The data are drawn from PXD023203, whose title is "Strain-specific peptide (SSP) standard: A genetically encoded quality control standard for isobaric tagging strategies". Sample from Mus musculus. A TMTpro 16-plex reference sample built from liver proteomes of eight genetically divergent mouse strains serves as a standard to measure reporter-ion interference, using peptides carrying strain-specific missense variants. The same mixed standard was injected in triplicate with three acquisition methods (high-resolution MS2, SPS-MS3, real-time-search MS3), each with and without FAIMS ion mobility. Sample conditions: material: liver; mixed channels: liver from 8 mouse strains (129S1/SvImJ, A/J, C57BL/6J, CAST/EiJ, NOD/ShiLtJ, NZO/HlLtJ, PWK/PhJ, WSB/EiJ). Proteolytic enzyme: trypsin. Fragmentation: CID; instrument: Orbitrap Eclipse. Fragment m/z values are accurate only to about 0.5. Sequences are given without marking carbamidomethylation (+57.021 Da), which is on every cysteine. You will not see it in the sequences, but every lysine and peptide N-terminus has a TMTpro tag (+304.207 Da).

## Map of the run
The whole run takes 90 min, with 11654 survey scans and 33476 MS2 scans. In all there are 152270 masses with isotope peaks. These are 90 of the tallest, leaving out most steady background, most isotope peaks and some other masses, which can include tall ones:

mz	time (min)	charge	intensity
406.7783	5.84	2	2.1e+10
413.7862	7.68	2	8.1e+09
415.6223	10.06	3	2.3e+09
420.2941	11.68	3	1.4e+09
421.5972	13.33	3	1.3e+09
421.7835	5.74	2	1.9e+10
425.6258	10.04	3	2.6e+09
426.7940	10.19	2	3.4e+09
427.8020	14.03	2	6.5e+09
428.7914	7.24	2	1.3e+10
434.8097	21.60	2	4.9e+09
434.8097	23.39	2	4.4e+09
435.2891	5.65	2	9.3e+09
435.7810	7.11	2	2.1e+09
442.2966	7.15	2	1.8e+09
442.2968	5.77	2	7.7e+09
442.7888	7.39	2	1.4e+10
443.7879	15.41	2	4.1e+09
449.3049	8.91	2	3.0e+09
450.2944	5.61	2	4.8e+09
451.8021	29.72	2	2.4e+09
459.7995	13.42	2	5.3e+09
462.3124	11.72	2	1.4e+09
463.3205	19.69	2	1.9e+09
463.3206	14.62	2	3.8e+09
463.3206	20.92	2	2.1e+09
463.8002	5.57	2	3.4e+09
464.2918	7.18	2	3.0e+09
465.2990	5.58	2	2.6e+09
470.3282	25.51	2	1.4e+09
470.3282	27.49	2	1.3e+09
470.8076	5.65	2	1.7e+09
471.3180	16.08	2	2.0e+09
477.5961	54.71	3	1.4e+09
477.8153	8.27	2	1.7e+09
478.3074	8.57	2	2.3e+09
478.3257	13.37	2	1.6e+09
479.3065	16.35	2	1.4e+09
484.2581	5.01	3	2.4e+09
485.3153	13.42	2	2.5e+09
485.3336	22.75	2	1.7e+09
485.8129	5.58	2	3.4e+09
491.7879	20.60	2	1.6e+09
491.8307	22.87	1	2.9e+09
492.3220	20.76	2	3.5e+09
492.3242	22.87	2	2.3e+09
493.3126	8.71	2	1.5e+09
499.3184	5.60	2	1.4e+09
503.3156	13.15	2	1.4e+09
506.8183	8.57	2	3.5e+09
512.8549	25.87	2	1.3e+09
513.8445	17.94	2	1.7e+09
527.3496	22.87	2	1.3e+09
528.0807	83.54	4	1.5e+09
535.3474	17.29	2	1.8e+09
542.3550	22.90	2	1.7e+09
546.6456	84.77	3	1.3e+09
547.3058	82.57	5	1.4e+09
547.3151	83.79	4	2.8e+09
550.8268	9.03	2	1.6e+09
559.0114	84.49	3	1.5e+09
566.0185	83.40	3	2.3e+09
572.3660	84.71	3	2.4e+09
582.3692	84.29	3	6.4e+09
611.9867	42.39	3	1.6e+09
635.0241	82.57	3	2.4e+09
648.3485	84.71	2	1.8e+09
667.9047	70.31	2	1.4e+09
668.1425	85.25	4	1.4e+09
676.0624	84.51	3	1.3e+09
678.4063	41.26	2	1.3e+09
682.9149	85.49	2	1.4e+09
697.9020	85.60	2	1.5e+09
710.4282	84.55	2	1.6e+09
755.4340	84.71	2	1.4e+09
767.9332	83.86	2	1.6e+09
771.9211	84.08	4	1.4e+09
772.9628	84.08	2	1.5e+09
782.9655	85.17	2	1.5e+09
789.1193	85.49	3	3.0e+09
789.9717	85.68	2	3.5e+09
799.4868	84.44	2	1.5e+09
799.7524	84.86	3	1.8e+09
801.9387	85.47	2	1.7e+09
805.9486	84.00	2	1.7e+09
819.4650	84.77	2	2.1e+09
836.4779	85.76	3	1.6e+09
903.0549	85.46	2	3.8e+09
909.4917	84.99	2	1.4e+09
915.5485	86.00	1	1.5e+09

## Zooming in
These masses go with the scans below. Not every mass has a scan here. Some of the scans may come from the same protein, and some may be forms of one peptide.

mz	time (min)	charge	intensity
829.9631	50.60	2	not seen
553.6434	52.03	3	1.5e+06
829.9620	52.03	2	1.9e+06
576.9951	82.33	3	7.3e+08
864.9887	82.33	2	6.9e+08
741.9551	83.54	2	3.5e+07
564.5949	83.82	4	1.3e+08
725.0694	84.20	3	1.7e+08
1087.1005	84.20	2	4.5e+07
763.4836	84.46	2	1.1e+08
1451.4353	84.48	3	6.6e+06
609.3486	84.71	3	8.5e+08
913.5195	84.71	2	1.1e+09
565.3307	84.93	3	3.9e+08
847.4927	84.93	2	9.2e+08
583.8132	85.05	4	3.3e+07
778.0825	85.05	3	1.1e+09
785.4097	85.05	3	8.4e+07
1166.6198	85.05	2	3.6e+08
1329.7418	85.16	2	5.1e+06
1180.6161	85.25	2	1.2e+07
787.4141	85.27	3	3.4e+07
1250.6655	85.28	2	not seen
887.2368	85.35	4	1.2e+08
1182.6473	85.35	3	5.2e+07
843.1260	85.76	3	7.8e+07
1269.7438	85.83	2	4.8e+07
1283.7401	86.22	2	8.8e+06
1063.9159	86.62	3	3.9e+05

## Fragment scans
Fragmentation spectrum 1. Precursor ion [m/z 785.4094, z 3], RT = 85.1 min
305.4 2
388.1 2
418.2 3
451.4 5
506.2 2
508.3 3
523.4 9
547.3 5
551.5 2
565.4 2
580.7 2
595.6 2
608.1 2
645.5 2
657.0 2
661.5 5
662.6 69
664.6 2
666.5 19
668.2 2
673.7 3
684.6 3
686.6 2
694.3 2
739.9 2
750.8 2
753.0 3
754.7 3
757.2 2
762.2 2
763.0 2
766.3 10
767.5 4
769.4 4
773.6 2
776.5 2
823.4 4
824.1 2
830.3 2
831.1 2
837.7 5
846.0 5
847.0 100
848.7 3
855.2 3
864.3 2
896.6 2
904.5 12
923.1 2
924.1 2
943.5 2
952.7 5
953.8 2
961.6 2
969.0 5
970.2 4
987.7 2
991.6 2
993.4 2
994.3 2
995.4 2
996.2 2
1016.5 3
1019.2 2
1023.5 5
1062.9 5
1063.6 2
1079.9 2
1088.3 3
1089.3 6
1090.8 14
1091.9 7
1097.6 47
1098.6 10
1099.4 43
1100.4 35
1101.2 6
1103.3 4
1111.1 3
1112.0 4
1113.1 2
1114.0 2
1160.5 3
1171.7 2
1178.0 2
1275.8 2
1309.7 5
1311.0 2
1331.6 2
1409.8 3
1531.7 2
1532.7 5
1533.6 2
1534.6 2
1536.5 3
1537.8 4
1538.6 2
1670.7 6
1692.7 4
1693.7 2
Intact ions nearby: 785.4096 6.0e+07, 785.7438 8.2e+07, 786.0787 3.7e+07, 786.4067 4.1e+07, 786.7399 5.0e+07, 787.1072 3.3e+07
Proposed peptide: IEFEGQSVDFVDPNK, carrying a sodium ion in place of a proton (+21.982 Da) at an undetermined site
Posterior probability: 0.90
Protein: Carbamoyl-phosphate synthase [ammonia], mitochondrial (Cps1, Q8C196)
Fragment ions: {"b12^2+": 847.0, "y3": 662.6, "b9^2+ or a3": 666.5, "y13^2+": 904.5, "y11^2+": 766.3, "y14^2+": 969.0, "y6": 1023.5, "y1": 451.4, "b14^2+": 952.7, "b4": 823.4, "b1": 418.2, "y7": 1160.5, "b10^2+": 739.9, "b14-H2O^2+": 943.5}

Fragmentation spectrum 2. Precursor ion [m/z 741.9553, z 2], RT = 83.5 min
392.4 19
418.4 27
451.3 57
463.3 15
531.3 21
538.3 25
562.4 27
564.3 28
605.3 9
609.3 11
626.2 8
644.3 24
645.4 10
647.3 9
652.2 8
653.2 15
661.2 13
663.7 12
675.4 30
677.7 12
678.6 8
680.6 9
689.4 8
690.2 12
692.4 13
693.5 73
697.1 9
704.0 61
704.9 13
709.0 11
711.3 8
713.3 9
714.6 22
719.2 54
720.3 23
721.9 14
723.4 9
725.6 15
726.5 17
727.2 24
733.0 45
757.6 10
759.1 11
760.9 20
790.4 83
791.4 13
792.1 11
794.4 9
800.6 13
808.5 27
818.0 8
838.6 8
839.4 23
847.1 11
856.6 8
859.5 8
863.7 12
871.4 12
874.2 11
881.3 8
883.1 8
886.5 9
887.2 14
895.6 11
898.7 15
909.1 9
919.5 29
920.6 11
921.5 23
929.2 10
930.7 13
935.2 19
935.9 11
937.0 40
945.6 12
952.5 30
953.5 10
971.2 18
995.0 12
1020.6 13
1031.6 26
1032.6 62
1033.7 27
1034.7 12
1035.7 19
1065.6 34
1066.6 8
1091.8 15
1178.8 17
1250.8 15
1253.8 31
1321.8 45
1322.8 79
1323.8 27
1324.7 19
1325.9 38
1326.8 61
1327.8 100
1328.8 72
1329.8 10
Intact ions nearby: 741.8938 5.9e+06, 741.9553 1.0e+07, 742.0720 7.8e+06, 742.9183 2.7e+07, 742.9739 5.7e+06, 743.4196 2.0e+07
Proposed peptide: SAVLDELK
Posterior probability: 0.99
Protein: Carbamoyl-phosphate synthase [ammonia], mitochondrial (Cps1, Q8C196)
Fragment ions: {"b5": 790.4, "y3": 693.5, "b7": 1032.6, "y1": 451.3, "p-H2O^2+": 733.0, "b4": 675.4, "b6": 919.5, "y2": 564.3, "b7 isotope": 1033.7, "b3": 562.4, "y4": 808.5, "y5": 921.5, "b1": 392.4, "b2": 463.3, "y7": 1091.8, "y6": 1020.6, "b6 isotope": 920.6}

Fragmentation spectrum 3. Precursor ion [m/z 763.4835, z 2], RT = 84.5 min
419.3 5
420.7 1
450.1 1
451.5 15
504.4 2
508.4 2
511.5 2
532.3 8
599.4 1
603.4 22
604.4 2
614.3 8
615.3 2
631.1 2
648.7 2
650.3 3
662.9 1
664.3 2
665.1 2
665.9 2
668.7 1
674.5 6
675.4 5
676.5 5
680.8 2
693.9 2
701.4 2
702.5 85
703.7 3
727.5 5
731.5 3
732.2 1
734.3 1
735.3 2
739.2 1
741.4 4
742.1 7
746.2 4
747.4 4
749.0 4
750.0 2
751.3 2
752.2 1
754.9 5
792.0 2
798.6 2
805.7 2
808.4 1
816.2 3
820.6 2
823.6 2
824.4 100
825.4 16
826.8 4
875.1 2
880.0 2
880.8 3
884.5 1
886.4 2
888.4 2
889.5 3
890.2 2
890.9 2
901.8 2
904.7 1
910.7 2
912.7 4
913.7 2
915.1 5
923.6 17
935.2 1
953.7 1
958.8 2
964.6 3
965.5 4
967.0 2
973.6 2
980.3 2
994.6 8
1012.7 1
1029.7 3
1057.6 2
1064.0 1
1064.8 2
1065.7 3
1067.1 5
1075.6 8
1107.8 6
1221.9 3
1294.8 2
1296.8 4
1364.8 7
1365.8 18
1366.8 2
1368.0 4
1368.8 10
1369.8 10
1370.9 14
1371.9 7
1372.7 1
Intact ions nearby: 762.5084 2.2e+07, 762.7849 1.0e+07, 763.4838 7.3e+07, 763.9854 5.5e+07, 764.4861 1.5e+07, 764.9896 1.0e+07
Proposed peptide: NLAVPLYK
Posterior probability: 0.99
Protein: Carbamoyl-phosphate synthase [ammonia], mitochondrial (Cps1, Q8C196)
Fragment ions: {"y4": 824.4, "b4": 702.5, "b3": 603.4, "y5": 923.6, "y4 isotope": 825.4, "y1": 451.5, "b7": 1075.6, "b2": 532.3, "y2": 614.3, "y6": 994.6, "y7": 1107.8, "b1": 419.3, "y3": 727.5, "b6": 912.7, "a2": 504.4, "y2 isotope": 615.3, "b3 isotope": 604.4, "b6 isotope": 913.7}

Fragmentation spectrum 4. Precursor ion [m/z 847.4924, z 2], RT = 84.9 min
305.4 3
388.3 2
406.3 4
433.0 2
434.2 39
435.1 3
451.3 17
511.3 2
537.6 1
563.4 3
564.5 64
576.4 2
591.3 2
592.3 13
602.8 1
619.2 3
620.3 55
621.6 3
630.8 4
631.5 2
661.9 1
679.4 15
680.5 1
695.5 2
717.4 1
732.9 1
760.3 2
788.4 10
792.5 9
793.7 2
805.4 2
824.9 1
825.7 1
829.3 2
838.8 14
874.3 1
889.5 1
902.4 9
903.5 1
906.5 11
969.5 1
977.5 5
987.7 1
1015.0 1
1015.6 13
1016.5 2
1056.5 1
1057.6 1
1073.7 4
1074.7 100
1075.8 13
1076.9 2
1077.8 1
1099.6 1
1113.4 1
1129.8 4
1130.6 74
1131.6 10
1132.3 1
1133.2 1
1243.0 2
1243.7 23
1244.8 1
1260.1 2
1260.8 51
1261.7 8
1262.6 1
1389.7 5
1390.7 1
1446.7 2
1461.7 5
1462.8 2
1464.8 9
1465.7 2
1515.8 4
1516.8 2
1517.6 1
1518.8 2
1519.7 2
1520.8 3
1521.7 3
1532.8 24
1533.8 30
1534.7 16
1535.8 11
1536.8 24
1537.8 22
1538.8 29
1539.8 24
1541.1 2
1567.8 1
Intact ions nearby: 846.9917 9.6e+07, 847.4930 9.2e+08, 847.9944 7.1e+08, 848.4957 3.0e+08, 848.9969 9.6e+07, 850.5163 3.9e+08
Proposed peptide: EWPANLDLK
Posterior probability: 0.99
Protein: Carbamoyl-phosphate synthase [ammonia], mitochondrial (Cps1, Q8C196)
Fragment ions: {"y7": 1074.7, "b7": 1130.6, "y2": 564.5, "b2": 620.3, "y8": 1260.8, "b1": 434.2, "b8 or y8-NH3": 1243.7, "y1": 451.3, "y3": 679.4, "p-H2O^2+": 838.8, "b6": 1015.6, "y7 isotope": 1075.8, "a2": 592.3, "y5": 906.5, "b4": 788.4, "b7 isotope": 1131.6, "b5": 902.4, "y4": 792.5, "y8 isotope": 1261.7, "y6": 977.5, "a1": 406.3, "y8^2+": 630.8, "b1 isotope": 435.1, "y4 isotope": 793.7, "b6 isotope": 1016.5, "y3 isotope": 680.5, "b5 isotope": 903.5}

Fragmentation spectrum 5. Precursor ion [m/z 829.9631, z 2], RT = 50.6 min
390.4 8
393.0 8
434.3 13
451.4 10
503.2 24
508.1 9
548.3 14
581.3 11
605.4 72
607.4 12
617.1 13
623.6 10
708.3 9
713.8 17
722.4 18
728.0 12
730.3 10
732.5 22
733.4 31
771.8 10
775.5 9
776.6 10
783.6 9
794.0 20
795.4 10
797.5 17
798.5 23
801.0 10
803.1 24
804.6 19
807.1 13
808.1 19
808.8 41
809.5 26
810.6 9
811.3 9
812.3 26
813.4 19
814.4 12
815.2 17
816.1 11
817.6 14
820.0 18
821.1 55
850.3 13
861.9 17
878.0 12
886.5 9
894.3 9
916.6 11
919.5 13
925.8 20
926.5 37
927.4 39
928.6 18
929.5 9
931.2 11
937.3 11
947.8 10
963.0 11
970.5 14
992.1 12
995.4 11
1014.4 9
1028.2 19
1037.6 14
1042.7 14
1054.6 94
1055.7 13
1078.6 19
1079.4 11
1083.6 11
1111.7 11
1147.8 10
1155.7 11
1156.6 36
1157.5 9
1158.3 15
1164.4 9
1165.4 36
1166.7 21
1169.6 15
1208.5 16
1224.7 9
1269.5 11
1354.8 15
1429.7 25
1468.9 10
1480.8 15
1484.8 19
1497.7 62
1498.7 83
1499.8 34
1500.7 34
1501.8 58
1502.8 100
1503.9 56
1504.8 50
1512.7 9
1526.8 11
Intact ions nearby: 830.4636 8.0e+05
Proposed peptide: GQN[Deamidated]QPVLNITNR
Posterior probability: 0.98
Protein: Carbamoyl-phosphate synthase [ammonia], mitochondrial (Cps1, Q8C196)
Fragment ions: {"y9": 1054.6, "b3": 605.4, "p-H2O^2+": 821.1, "y8": 926.5, "b8": 1156.6, "b4": 733.4, "y4": 503.2, "b11": 1484.8, "y10": 1169.6, "y9-NH3": 1037.6, "b7": 1042.7, "y9 isotope": 1055.7, "y6": 730.3, "b8 isotope": 1157.5}

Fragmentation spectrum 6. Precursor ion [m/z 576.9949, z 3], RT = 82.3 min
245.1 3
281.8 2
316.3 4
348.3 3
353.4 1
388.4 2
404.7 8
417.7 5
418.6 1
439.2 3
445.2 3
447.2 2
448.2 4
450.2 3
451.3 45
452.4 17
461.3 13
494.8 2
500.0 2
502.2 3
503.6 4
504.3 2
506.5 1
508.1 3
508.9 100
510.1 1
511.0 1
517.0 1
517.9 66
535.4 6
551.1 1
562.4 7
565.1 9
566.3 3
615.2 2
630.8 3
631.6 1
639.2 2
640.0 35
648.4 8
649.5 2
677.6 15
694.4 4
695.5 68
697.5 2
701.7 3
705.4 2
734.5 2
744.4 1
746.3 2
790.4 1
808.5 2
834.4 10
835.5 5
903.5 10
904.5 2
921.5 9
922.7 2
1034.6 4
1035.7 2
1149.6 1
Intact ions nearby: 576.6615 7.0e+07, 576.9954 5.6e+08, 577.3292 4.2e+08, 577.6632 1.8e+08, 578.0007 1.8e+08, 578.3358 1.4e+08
Proposed peptide: VMIGESIDEK
Posterior probability: 0.99
Protein: Carbamoyl-phosphate synthase [ammonia], mitochondrial (Cps1, Q8C196)
Fragment ions: {"b7-H2O^2+": 508.9, "y3": 695.5, "b7^2+": 517.9, "y1": 451.3, "b9^2+": 640.0, "y1 isotope": 452.4, "a4 or y3-H2O": 677.6, "b6^2+": 461.3, "b6-H2O": 903.5, "b5": 834.4, "b6": 921.5, "b3": 648.4, "y2-H2O": 562.4, "b2": 535.4, "b5^2+": 417.7, "b5 isotope": 835.5, "b7": 1034.6, "y5^2+": 448.2, "y3^2+": 348.3, "b9-H2O^2+": 630.8, "b6 isotope": 922.7, "b4": 705.4, "b3 isotope": 649.5, "b7 isotope": 1035.7, "b6-H2O isotope": 904.5}

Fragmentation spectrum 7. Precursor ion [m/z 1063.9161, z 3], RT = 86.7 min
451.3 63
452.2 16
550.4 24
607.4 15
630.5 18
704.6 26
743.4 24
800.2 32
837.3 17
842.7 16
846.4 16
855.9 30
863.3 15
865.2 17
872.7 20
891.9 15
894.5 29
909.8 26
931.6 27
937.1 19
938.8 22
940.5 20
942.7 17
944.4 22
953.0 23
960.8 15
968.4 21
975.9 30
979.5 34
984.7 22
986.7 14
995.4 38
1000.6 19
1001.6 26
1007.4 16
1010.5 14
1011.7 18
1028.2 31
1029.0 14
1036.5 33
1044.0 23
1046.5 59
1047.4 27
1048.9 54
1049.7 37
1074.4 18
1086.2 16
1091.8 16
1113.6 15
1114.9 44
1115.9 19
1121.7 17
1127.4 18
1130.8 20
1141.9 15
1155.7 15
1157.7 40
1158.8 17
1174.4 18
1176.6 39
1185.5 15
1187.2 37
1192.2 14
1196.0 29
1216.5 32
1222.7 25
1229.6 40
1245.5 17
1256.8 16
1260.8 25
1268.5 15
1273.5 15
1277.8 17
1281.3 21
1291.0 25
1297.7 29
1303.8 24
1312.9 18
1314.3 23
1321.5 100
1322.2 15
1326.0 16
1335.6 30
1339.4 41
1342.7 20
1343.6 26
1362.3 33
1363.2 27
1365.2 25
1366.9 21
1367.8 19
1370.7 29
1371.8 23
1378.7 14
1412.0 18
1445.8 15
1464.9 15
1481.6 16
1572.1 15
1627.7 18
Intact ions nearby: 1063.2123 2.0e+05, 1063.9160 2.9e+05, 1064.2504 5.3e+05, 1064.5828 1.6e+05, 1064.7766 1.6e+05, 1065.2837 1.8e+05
Proposed peptide: VLILGSGGLSIGQAGEFDYSGS[Formyl]QAVK
Posterior probability: 0.45
Other possibilities: VLILGSGGLSIGQAGEFDYS[Formyl]GSQAVK - 0.35; VLILGSGGLS[Formyl]IGQAGEFDYSGSQAVK - 0.05; something unlisted - 0.15
Too few site-determining ions to place the modification firmly.
Protein: Carbamoyl-phosphate synthase [ammonia], mitochondrial (Cps1, Q8C196)
Fragment ions for the leading candidate: {"y1": 451.3, "y16^2+": 995.4, "b8": 1001.6, "y2": 550.4, "y15^2+": 938.8, "b3": 630.5, "b19^2+": 1091.8, "y1 isotope": 452.2}

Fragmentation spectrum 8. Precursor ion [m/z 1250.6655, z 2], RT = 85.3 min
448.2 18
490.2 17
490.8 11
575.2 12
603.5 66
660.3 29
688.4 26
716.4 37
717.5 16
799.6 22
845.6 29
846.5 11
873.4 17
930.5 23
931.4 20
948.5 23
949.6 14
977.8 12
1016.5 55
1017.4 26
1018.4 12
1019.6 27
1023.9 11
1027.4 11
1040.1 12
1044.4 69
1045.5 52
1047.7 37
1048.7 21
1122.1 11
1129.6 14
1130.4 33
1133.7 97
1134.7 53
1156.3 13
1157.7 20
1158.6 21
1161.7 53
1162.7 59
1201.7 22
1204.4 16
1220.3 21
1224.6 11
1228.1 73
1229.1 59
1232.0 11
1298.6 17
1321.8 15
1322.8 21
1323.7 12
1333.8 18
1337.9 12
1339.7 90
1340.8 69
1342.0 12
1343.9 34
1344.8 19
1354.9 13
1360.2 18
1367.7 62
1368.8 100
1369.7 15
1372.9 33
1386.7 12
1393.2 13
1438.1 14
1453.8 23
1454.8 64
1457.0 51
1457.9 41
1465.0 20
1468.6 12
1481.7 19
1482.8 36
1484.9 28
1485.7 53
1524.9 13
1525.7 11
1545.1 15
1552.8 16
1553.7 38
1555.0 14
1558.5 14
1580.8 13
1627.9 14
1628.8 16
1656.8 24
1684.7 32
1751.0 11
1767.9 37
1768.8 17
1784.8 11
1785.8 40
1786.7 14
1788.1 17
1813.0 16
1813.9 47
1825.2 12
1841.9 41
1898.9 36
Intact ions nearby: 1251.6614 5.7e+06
Proposed peptide: no reliable match

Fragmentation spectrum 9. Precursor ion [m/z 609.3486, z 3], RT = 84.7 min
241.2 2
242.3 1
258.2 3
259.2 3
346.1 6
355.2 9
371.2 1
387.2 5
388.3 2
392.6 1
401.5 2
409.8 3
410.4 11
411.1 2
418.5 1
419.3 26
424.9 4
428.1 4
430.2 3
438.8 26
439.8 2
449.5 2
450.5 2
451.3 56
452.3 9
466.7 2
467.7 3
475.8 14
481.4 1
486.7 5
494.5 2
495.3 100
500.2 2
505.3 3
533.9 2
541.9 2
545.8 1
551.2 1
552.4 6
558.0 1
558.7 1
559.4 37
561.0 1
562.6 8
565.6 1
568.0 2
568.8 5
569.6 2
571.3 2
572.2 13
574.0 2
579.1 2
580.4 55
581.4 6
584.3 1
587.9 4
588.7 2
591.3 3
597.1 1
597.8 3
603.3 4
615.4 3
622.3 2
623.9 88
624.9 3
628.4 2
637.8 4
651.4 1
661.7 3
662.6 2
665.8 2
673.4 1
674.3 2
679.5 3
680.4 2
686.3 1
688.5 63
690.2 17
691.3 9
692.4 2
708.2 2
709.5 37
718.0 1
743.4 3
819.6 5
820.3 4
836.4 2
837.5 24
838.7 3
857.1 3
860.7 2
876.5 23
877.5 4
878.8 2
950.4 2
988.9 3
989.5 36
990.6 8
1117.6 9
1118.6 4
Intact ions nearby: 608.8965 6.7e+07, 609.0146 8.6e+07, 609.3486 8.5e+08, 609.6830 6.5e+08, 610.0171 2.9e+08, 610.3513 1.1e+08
Proposed peptide: SLGQWLQEEK
Posterior probability: 0.99
Protein: Carbamoyl-phosphate synthase [ammonia], mitochondrial (Cps1, Q8C196)
Fragment ions: {"b6^2+": 495.3, "b8^2+": 623.9, "b9^2+": 688.5, "y1": 451.3, "y2": 580.4, "y3": 709.5, "b7^2+": 559.4, "b6": 989.5, "b5^2+": 438.8, "y4^2+": 419.3, "y4": 837.5, "b5": 876.5, "y5^2+": 475.8, "y3^2+": 355.2, "b7": 1117.6, "y1 isotope": 452.3, "b6 isotope": 990.6, "y2 isotope": 581.4, "y6^2+": 568.8, "b5 isotope": 877.5, "b7 isotope": 1118.6, "b2": 505.3}

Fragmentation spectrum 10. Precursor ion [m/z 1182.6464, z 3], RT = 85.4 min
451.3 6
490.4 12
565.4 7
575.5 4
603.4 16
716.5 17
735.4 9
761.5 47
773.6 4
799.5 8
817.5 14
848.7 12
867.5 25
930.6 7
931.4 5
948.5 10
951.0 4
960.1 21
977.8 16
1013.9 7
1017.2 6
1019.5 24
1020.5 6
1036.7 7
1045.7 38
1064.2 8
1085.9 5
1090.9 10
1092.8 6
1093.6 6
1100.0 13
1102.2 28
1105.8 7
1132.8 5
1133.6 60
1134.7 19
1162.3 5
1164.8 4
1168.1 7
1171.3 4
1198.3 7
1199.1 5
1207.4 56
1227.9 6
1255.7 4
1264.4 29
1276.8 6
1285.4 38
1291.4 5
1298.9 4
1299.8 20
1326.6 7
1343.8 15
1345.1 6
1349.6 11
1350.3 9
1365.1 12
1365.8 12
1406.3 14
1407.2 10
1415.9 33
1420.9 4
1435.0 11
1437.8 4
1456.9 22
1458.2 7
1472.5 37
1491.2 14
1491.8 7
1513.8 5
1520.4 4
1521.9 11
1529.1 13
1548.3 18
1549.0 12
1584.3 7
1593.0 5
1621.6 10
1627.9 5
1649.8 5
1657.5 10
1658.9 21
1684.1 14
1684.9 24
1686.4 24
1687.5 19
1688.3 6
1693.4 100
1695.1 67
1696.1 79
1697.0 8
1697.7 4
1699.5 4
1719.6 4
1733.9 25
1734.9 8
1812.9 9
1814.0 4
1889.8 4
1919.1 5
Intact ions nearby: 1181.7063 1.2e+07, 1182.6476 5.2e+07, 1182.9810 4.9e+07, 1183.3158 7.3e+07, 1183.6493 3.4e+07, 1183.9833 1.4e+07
Proposed peptide: GQILTMANPIIGNGGAPDTTARDELGLNK
Posterior probability: 0.99
Protein: Carbamoyl-phosphate synthase [ammonia], mitochondrial (Cps1, Q8C196)
Fragment ions: {"b8": 1133.6, "y21^2+": 1207.4, "y11^2+": 761.5, "b23^2+": 1285.4, "y18^2+": 1045.7, "y26^2+": 1472.5, "y25^2+": 1415.9, "y22^2+": 1264.4, "y19^2+": 1102.2, "y13": 1733.9, "b7": 1019.5, "b14": 1684.9, "b11": 1456.9, "y16^2+": 960.1, "y23^2+": 1299.8, "b8 isotope": 1134.7, "b28^2+": 1548.3, "b4": 716.5, "b3": 603.4, "b10": 1343.8, "b5": 817.5, "b25^2+": 1406.3, "b27^2+": 1491.2, "y27^2+": 1529.1, "y24^2+": 1365.1, "b2": 490.4, "y5": 848.7, "b24^2+": 1349.6, "b26^2+": 1435.0, "y11": 1521.9, "b6": 948.5, "y4": 735.4, "b16": 1812.9, "y13 isotope": 1734.9, "y18-H2O^2+": 1036.7, "y2": 565.4, "b6-H2O": 930.6, "b22^2+": 1227.9, "b7 isotope": 1020.5, "y17^2+": 1017.2, "y7": 1092.8, "y1": 451.3, "b13": 1627.9, "b6-H2O isotope": 931.4, "y16": 1919.1, "y28^2+": 1593.0, "b12": 1513.8, "b16 isotope": 1814.0, "y16-H2O^2+": 951.0, "y10": 1420.9}

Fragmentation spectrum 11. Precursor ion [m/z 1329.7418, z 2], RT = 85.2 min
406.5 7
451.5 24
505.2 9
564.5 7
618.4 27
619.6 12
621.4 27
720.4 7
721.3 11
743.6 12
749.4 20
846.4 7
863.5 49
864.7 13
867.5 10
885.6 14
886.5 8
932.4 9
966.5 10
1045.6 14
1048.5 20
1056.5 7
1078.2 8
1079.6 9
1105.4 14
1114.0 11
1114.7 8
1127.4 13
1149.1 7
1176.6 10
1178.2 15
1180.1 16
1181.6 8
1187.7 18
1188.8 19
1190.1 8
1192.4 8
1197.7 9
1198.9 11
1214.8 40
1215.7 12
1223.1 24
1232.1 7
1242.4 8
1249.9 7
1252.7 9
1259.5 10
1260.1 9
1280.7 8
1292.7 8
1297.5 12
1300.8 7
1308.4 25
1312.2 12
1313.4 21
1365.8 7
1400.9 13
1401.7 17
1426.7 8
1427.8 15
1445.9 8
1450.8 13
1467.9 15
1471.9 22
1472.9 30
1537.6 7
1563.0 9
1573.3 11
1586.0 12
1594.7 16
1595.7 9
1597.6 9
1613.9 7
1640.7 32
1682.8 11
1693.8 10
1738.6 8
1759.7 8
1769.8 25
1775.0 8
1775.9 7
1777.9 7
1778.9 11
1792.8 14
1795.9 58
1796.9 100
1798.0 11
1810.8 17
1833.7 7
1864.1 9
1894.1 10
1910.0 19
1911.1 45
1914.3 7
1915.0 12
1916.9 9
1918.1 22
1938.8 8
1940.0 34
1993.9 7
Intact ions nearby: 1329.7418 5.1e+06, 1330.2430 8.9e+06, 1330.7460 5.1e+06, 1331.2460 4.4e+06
Proposed peptide: TVLMNPNIASVQTNEVGLK and a sodium ion in place of a proton (+21.982 Da), position not fixed by the fragments
Posterior probability: 0.90
Protein: Carbamoyl-phosphate synthase [ammonia], mitochondrial (Cps1, Q8C196)
Fragment ions: {"y14": 1795.9, "b5": 863.5, "y8": 1214.8, "b3": 618.4, "y3": 621.4, "y11": 1471.9, "b4": 749.4, "y15": 1910.0, "b8": 1187.7, "b11-NH3": 1427.8, "b3 isotope": 619.6, "y8 isotope": 1215.7, "y8-NH3": 1197.7, "b2": 505.2, "b11-H2O": 1426.7, "b7-H2O": 1056.5, "y4": 720.4, "y2": 564.5, "y14-H2O": 1777.9, "b5-NH3": 846.4}

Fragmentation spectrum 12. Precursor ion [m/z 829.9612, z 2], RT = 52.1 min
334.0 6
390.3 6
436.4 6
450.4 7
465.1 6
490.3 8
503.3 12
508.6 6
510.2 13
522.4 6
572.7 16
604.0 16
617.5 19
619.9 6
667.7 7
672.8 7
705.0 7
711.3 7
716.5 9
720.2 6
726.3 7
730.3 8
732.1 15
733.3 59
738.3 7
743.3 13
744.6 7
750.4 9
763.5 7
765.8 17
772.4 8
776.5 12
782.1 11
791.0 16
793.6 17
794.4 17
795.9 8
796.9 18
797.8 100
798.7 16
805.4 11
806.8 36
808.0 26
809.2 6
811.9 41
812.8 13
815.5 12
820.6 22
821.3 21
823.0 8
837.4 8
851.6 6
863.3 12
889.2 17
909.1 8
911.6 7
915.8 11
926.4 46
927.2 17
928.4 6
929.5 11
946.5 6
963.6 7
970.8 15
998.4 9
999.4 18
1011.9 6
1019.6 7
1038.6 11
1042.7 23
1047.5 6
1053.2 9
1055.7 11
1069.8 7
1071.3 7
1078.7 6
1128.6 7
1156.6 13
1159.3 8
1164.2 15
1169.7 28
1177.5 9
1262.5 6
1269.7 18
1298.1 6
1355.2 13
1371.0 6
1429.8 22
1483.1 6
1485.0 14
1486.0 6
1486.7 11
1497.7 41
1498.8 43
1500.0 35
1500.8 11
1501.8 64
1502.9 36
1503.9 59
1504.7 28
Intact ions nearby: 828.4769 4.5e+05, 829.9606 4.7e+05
Same precursor as scan 5, but 2 min later. A modification may sit on another residue here, which would move the fragments between the two sites. Shared peaks include scan 5's b4, b7, b8, b11, y4, y6, y8 and y10.
Proposed peptide: GQNQ[Deamidated]PVLNITNR
Posterior probability: 0.98
Protein: Carbamoyl-phosphate synthase [ammonia], mitochondrial (Cps1, Q8C196)
Fragment ions: {"b4": 733.3, "y8": 926.4, "y10": 1169.7, "b7": 1042.7, "p-H2O^2+": 821.3, "y5": 617.5, "b9": 1269.7, "b11": 1485.0, "b8": 1156.6, "y4": 503.3, "y9-NH3": 1038.6, "b6": 929.5, "y9": 1055.7, "b4-NH3": 716.5, "y6": 730.3, "b2": 490.3, "b6-H2O": 911.6, "a8": 1128.6, "b10": 1371.0, "b11 isotope": 1486.0, "y3": 390.3}

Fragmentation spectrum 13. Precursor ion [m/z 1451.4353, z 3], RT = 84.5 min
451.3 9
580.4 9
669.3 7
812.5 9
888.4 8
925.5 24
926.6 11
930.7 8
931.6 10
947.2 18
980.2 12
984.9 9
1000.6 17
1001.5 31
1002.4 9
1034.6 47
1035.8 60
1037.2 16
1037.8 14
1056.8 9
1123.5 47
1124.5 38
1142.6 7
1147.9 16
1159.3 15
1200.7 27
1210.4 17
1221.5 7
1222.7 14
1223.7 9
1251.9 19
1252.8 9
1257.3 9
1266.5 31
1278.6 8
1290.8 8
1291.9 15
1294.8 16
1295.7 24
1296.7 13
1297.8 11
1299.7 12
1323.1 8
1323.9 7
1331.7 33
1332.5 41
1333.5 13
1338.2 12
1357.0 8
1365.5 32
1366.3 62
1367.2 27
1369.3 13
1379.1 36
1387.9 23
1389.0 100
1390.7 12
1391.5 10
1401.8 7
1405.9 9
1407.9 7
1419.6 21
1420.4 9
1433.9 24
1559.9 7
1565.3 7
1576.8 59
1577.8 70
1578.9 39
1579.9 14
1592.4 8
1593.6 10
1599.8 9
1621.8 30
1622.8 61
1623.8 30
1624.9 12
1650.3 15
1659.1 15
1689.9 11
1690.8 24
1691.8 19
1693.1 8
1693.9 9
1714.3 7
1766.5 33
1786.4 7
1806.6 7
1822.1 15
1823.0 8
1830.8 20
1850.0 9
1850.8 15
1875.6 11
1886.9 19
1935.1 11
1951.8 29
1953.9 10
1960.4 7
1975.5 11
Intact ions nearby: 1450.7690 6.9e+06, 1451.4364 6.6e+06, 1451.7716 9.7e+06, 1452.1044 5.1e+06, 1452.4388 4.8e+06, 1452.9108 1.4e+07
Proposed peptide: VISHAISEHVEDAGVHSGDATLMLPTQTISQGAIEK isolated at M+2
Posterior probability: 0.55
Other possibilities: VISHAISEHVEDAGVHSGDATLMLPTQTISQ[Deamidated]GAIEK isolated at M+1 - 0.30; VISHAISEHVEDAGVHSGDATLMLPTQ[Deamidated]TISQGAIEK isolated at M+1 - 0.05
The extra dalton could be deamidation or an isotope peak.
Protein: Carbamoyl-phosphate synthase [ammonia], mitochondrial (Cps1, Q8C196)
Fragment ions for the leading candidate: {"y12 isotope": 1577.8, "y12": 1576.8, "b19^2+ or b8-H2O": 1123.5, "b27^3+": 1034.6, "b23^2+": 1331.7, "y24^2+": 1365.5, "b12": 1621.8, "b6": 925.5, "b24^2+": 1387.9, "y21^2+": 1251.9, "b17^2+": 1037.2, "y13": 1689.9, "b6 isotope": 926.6, "y6-H2O": 931.6, "b5": 812.5, "y1": 451.3, "y2": 580.4, "b28-H2O^2+": 1592.4, "b9": 1278.6, "y30^3+": 1142.6, "y12-NH3": 1559.9}

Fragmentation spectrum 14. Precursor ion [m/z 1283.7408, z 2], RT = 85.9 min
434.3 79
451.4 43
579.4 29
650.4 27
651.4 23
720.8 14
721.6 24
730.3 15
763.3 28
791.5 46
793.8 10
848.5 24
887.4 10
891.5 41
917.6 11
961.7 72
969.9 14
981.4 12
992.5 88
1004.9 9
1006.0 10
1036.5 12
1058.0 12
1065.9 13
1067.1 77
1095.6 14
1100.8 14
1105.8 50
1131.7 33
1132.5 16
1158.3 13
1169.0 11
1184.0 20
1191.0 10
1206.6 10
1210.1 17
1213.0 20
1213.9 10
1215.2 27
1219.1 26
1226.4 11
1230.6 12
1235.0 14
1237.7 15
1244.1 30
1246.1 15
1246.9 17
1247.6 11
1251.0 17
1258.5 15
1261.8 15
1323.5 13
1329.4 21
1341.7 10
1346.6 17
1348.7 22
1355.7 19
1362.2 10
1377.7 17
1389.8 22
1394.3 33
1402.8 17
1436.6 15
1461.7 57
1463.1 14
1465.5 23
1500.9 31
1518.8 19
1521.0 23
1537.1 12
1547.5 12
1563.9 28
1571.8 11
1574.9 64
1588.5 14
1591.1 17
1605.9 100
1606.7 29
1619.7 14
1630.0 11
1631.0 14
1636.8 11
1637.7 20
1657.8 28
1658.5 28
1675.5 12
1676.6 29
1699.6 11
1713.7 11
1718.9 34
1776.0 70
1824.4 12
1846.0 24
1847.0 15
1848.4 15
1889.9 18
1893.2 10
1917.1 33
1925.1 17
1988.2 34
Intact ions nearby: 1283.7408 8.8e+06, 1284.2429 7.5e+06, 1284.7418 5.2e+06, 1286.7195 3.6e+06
Proposed peptide: EPLFGIST[Formyl]GNIITGLAAGAK
Posterior probability: 0.70
Other possibilities: EPLFGIS[Formyl]TGNIITGLAAGAK - 0.10; something unlisted - 0.20
Too few site-determining ions to place the modification firmly.
Protein: Carbamoyl-phosphate synthase [ammonia], mitochondrial (Cps1, Q8C196), if the peptide is right
Fragment ions for the leading candidate: {"y14": 1605.9, "y8": 992.5, "b1": 434.3, "y19^2+": 1067.1, "b6": 961.7, "y16": 1776.0, "b12": 1574.9, "b11": 1461.7, "y9": 1105.8, "b4": 791.5, "y1": 451.4, "y7": 891.5, "b17": 1988.2, "y15": 1718.9, "b16": 1917.1, "y14 isotope": 1606.7, "y3": 579.4, "a4": 763.3, "y4": 650.4, "y5": 721.6, "b15": 1846.0, "b5": 848.5, "y12": 1389.8, "b10": 1348.7, "y13": 1518.8, "b15 isotope": 1847.0, "a9": 1206.6}

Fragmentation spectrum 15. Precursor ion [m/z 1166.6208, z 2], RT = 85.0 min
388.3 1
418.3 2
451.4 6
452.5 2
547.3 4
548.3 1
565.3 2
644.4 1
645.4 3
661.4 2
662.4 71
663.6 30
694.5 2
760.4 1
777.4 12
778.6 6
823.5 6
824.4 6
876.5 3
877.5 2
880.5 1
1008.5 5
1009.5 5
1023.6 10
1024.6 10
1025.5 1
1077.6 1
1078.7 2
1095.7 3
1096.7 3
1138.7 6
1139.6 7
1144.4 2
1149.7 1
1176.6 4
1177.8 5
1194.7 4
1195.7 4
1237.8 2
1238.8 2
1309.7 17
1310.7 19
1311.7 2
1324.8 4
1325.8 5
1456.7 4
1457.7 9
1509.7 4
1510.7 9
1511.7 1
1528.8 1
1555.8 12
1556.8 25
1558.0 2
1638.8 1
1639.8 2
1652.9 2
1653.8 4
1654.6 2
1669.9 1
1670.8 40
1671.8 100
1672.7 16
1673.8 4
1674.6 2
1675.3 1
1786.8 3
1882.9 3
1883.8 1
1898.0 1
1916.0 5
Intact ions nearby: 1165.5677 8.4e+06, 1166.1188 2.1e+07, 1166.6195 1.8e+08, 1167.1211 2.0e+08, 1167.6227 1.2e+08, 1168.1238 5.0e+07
Compared with scan 1, this peptide measures about 21.98 Da lighter. Shared peaks include that scan's b1, b4, y1, y3 and y6. Shifted by that mass: that scan's y7 to 1138.7.
Proposed peptide: IEFEGQSVDFVDPNK
Posterior probability: 0.99
Protein: Carbamoyl-phosphate synthase [ammonia], mitochondrial (Cps1, Q8C196)
Fragment ions: {"y3": 662.4, "b12": 1670.8, "y3 isotope": 663.6, "b9": 1309.7, "y4": 777.4, "b11": 1555.8, "y6": 1023.6, "y4 isotope": 778.6, "b4": 823.5, "y7": 1138.7, "y1": 451.4, "b6": 1008.5, "b10": 1456.7, "b8-H2O": 1176.6, "b12-NH3": 1653.8, "y9": 1324.8, "y11": 1509.7, "b8": 1194.7, "b7": 1095.7, "y3-NH3": 645.4, "y5": 876.5, "b1": 418.3, "b3": 694.5, "b12-NH3 isotope": 1654.6, "y5 isotope": 877.5, "y1 isotope": 452.5, "y2": 565.3, "b12-H2O": 1652.9, "b5": 880.5}

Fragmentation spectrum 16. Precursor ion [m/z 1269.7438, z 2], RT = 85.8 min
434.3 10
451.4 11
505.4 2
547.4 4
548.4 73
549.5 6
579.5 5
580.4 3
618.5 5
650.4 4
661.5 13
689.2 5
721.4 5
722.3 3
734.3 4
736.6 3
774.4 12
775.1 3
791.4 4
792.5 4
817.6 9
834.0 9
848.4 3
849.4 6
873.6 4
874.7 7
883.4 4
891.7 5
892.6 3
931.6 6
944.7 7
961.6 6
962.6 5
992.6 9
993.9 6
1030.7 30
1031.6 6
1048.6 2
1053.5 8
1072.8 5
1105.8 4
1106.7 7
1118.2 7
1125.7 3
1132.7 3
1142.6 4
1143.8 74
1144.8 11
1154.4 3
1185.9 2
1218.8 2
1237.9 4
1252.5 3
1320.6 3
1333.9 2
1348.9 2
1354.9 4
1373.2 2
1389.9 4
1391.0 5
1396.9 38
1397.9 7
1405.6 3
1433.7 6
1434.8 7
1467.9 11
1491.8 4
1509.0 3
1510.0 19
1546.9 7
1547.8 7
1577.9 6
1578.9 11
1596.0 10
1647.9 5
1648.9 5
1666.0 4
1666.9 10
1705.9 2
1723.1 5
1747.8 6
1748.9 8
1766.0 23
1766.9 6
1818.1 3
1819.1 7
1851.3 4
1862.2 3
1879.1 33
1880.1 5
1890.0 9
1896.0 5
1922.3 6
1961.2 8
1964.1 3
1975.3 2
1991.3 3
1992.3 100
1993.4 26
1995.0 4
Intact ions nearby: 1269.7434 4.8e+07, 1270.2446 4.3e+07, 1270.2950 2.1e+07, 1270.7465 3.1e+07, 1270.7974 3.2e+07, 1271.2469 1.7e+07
Proposed peptide: EPLFGISTGNIITGLAAGAK
Posterior probability: 0.90
Protein: Carbamoyl-phosphate synthase [ammonia], mitochondrial (Cps1, Q8C196)
Fragment ions: {"b7-H2O": 1030.7, "b4-NH3": 774.4, "y1": 451.4, "b1": 434.3, "y6-NH3": 817.6, "y8": 992.6, "b12": 1546.9, "b12 isotope": 1547.8, "b6": 961.6, "b11": 1433.7, "b7-H2O isotope": 1031.6, "y14": 1577.9, "y7": 891.7, "b13": 1647.9, "y5": 721.4, "y3": 579.5, "b13 isotope": 1648.9, "y4": 650.4, "y7-H2O": 873.6, "b4": 791.4, "y12": 1389.9, "y9": 1105.8, "b10": 1320.6, "b15": 1818.1, "b5": 848.4, "y7 isotope": 892.6, "y10": 1218.8, "y2-NH3": 505.4, "b7": 1048.6}

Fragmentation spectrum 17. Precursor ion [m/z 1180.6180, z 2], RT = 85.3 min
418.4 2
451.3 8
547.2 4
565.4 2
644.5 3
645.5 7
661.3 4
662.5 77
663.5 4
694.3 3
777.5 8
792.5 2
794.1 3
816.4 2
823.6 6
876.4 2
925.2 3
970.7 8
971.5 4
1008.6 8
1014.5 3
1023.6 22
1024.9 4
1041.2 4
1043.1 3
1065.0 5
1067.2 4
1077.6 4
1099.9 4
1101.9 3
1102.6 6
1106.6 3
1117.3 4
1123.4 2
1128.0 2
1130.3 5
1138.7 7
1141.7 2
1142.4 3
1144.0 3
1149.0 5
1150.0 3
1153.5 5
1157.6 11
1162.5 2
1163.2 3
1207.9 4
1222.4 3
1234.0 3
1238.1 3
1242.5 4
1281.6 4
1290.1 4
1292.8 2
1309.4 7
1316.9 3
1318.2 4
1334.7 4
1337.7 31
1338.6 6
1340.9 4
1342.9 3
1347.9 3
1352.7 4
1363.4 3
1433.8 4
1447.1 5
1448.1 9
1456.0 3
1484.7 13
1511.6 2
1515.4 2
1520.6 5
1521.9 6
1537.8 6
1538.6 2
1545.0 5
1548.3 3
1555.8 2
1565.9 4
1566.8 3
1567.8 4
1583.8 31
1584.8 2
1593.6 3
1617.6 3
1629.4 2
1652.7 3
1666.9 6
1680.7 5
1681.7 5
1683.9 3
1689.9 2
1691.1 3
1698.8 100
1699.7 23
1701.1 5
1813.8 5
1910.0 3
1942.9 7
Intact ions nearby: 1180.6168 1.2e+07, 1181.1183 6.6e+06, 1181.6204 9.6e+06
Against scan 15, the neutral mass is about 27.99 Da heavier. Shared peaks include that scan's b6, y1, y2, y3, y4, y5, y6 and y7. Shifted by that mass: scan 15's b9 to 1337.7, b10 to 1484.7, b11 to 1583.8, b12 to 1698.8, y9 to 1352.7.
Proposed peptide: IEFEGQS[Formyl]VDFVDPNK
Posterior probability: 0.90
Protein: Carbamoyl-phosphate synthase [ammonia], mitochondrial (Cps1, Q8C196)
Fragment ions: {"b12": 1698.8, "y3": 662.5, "b11": 1583.8, "b9": 1337.7, "b12 isotope": 1699.7, "y6": 1023.6, "b10": 1484.7, "y4": 777.5, "b6": 1008.6, "y1": 451.3, "y7": 1138.7, "y14": 1942.9, "y12": 1666.9, "b4": 823.6, "b9 isotope": 1338.6, "y11": 1537.8, "y13": 1813.8, "b12-H2O": 1680.7, "y3 isotope": 663.5, "b11-H2O": 1565.9, "y9": 1352.7, "y9-H2O": 1334.7, "b7-NH3": 1106.6, "y3-H2O": 644.5, "b14": 1910.0, "y5": 876.4, "b11 isotope": 1584.8, "b1": 418.4, "y2": 565.4}

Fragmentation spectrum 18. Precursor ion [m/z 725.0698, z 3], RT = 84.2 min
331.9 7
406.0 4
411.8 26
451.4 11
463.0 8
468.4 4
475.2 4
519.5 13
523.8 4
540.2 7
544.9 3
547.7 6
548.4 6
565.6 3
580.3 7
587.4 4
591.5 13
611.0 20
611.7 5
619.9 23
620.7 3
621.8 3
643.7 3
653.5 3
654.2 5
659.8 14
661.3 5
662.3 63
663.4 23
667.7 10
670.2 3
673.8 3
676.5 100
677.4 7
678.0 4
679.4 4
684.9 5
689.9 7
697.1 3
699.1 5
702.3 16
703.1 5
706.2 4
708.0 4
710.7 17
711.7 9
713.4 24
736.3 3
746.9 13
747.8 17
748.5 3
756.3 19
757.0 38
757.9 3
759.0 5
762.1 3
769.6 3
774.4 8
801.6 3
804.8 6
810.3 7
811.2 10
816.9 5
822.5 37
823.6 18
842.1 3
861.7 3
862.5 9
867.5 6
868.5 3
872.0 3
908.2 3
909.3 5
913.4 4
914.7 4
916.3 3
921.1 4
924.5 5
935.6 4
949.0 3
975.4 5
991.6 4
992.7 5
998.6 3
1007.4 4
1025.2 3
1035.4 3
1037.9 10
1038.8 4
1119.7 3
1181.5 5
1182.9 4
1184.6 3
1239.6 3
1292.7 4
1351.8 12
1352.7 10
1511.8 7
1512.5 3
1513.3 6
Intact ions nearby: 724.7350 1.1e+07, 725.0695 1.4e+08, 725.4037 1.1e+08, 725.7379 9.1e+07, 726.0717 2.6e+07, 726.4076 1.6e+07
Proposed peptide: SAYALGGLGSGICPNK
Posterior probability: 0.99
Protein: Carbamoyl-phosphate synthase [ammonia], mitochondrial (Cps1, Q8C196)
Fragment ions: {"b12^2+": 676.5, "y3": 662.3, "y4": 822.5, "y4^2+": 411.8, "y3 isotope": 663.4, "b11^2+": 619.9, "b11-H2O^2+": 611.0, "b13^2+": 756.3, "y4 isotope": 823.6, "b13-H2O^2+ or b13-NH3^2+": 747.8, "b10^2+": 591.5, "b8^2+": 519.5, "b12": 1351.8, "y1": 451.4, "b12-H2O^2+": 667.7, "b12 isotope": 1352.7, "b13": 1511.8, "b6": 867.5, "b7": 924.5, "y6": 992.7, "b10": 1181.5, "y5": 935.6, "b4-H2O": 679.4, "b6 isotope": 868.5}

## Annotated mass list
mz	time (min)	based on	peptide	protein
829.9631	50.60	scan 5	GQN[Deamidated]QPVLNITNR	Cps1
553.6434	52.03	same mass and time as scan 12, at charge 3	GQNQ[Deamidated]PVLNITNR	Cps1
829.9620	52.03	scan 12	GQNQ[Deamidated]PVLNITNR	Cps1
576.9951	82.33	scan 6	VMIGESIDEK	Cps1
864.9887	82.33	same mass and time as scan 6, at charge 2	VMIGESIDEK	Cps1
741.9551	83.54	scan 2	SAVLDELK	Cps1
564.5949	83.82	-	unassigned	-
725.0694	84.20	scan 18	SAYALGGLGSGICPNK	Cps1
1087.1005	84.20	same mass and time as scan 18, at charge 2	SAYALGGLGSGICPNK	Cps1
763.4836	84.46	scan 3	NLAVPLYK	Cps1
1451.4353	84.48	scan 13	VISHAISEHVEDAGVHSGDATLMLPTQTISQGAIEK isolated at M+2 (uncertain)	Cps1
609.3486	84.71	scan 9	SLGQWLQEEK	Cps1
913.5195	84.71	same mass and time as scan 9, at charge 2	SLGQWLQEEK	Cps1
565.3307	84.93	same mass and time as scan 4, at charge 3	EWPANLDLK	Cps1
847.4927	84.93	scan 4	EWPANLDLK	Cps1
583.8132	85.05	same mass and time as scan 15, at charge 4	IEFEGQSVDFVDPNK	Cps1
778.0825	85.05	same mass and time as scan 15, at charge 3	IEFEGQSVDFVDPNK	Cps1
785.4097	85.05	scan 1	IEFEGQSVDFVDPNK + a sodium ion in place of a proton (+21.982 Da) (site open)	Cps1
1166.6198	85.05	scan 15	IEFEGQSVDFVDPNK	Cps1
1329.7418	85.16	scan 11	TVLMNPNIASVQTNEVGLK plus a sodium ion in place of a proton (+21.982 Da), site not determined	Cps1
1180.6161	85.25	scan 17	IEFEGQS[Formyl]VDFVDPNK	Cps1
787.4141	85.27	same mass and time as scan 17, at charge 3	IEFEGQS[Formyl]VDFVDPNK	Cps1
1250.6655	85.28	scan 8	unassigned	-
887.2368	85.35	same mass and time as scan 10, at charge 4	GQILTMANPIIGNGGAPDTTARDELGLNK	Cps1
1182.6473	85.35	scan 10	GQILTMANPIIGNGGAPDTTARDELGLNK	Cps1
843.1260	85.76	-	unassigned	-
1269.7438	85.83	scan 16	EPLFGISTGNIITGLAAGAK	Cps1
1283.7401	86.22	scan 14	EPLFGIST[Formyl]GNIITGLAAGAK (uncertain)	Cps1, if the peptide is right
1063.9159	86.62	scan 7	VLILGSGGLSIGQAGEFDYSGS[Formyl]QAVK (site uncertain)	Cps1

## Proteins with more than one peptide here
- Scans 1, 2, 3, 4, 5, 6, 7, 9, 10, 11, 12, 13, 15, 16, 17 and 18: 13 peptides of Carbamoyl-phosphate synthase [ammonia], mitochondrial (Cps1, Q8C196). These scans cover residues 91-119, 148-157, 183-197, 288-307, 317-328, 425-450, 459-477, 588-603, 832-840, 1063-1070, 1093-1100, 1187-1222 and 1282-1291 of its 1500 residues. Scan 14 may belong here too.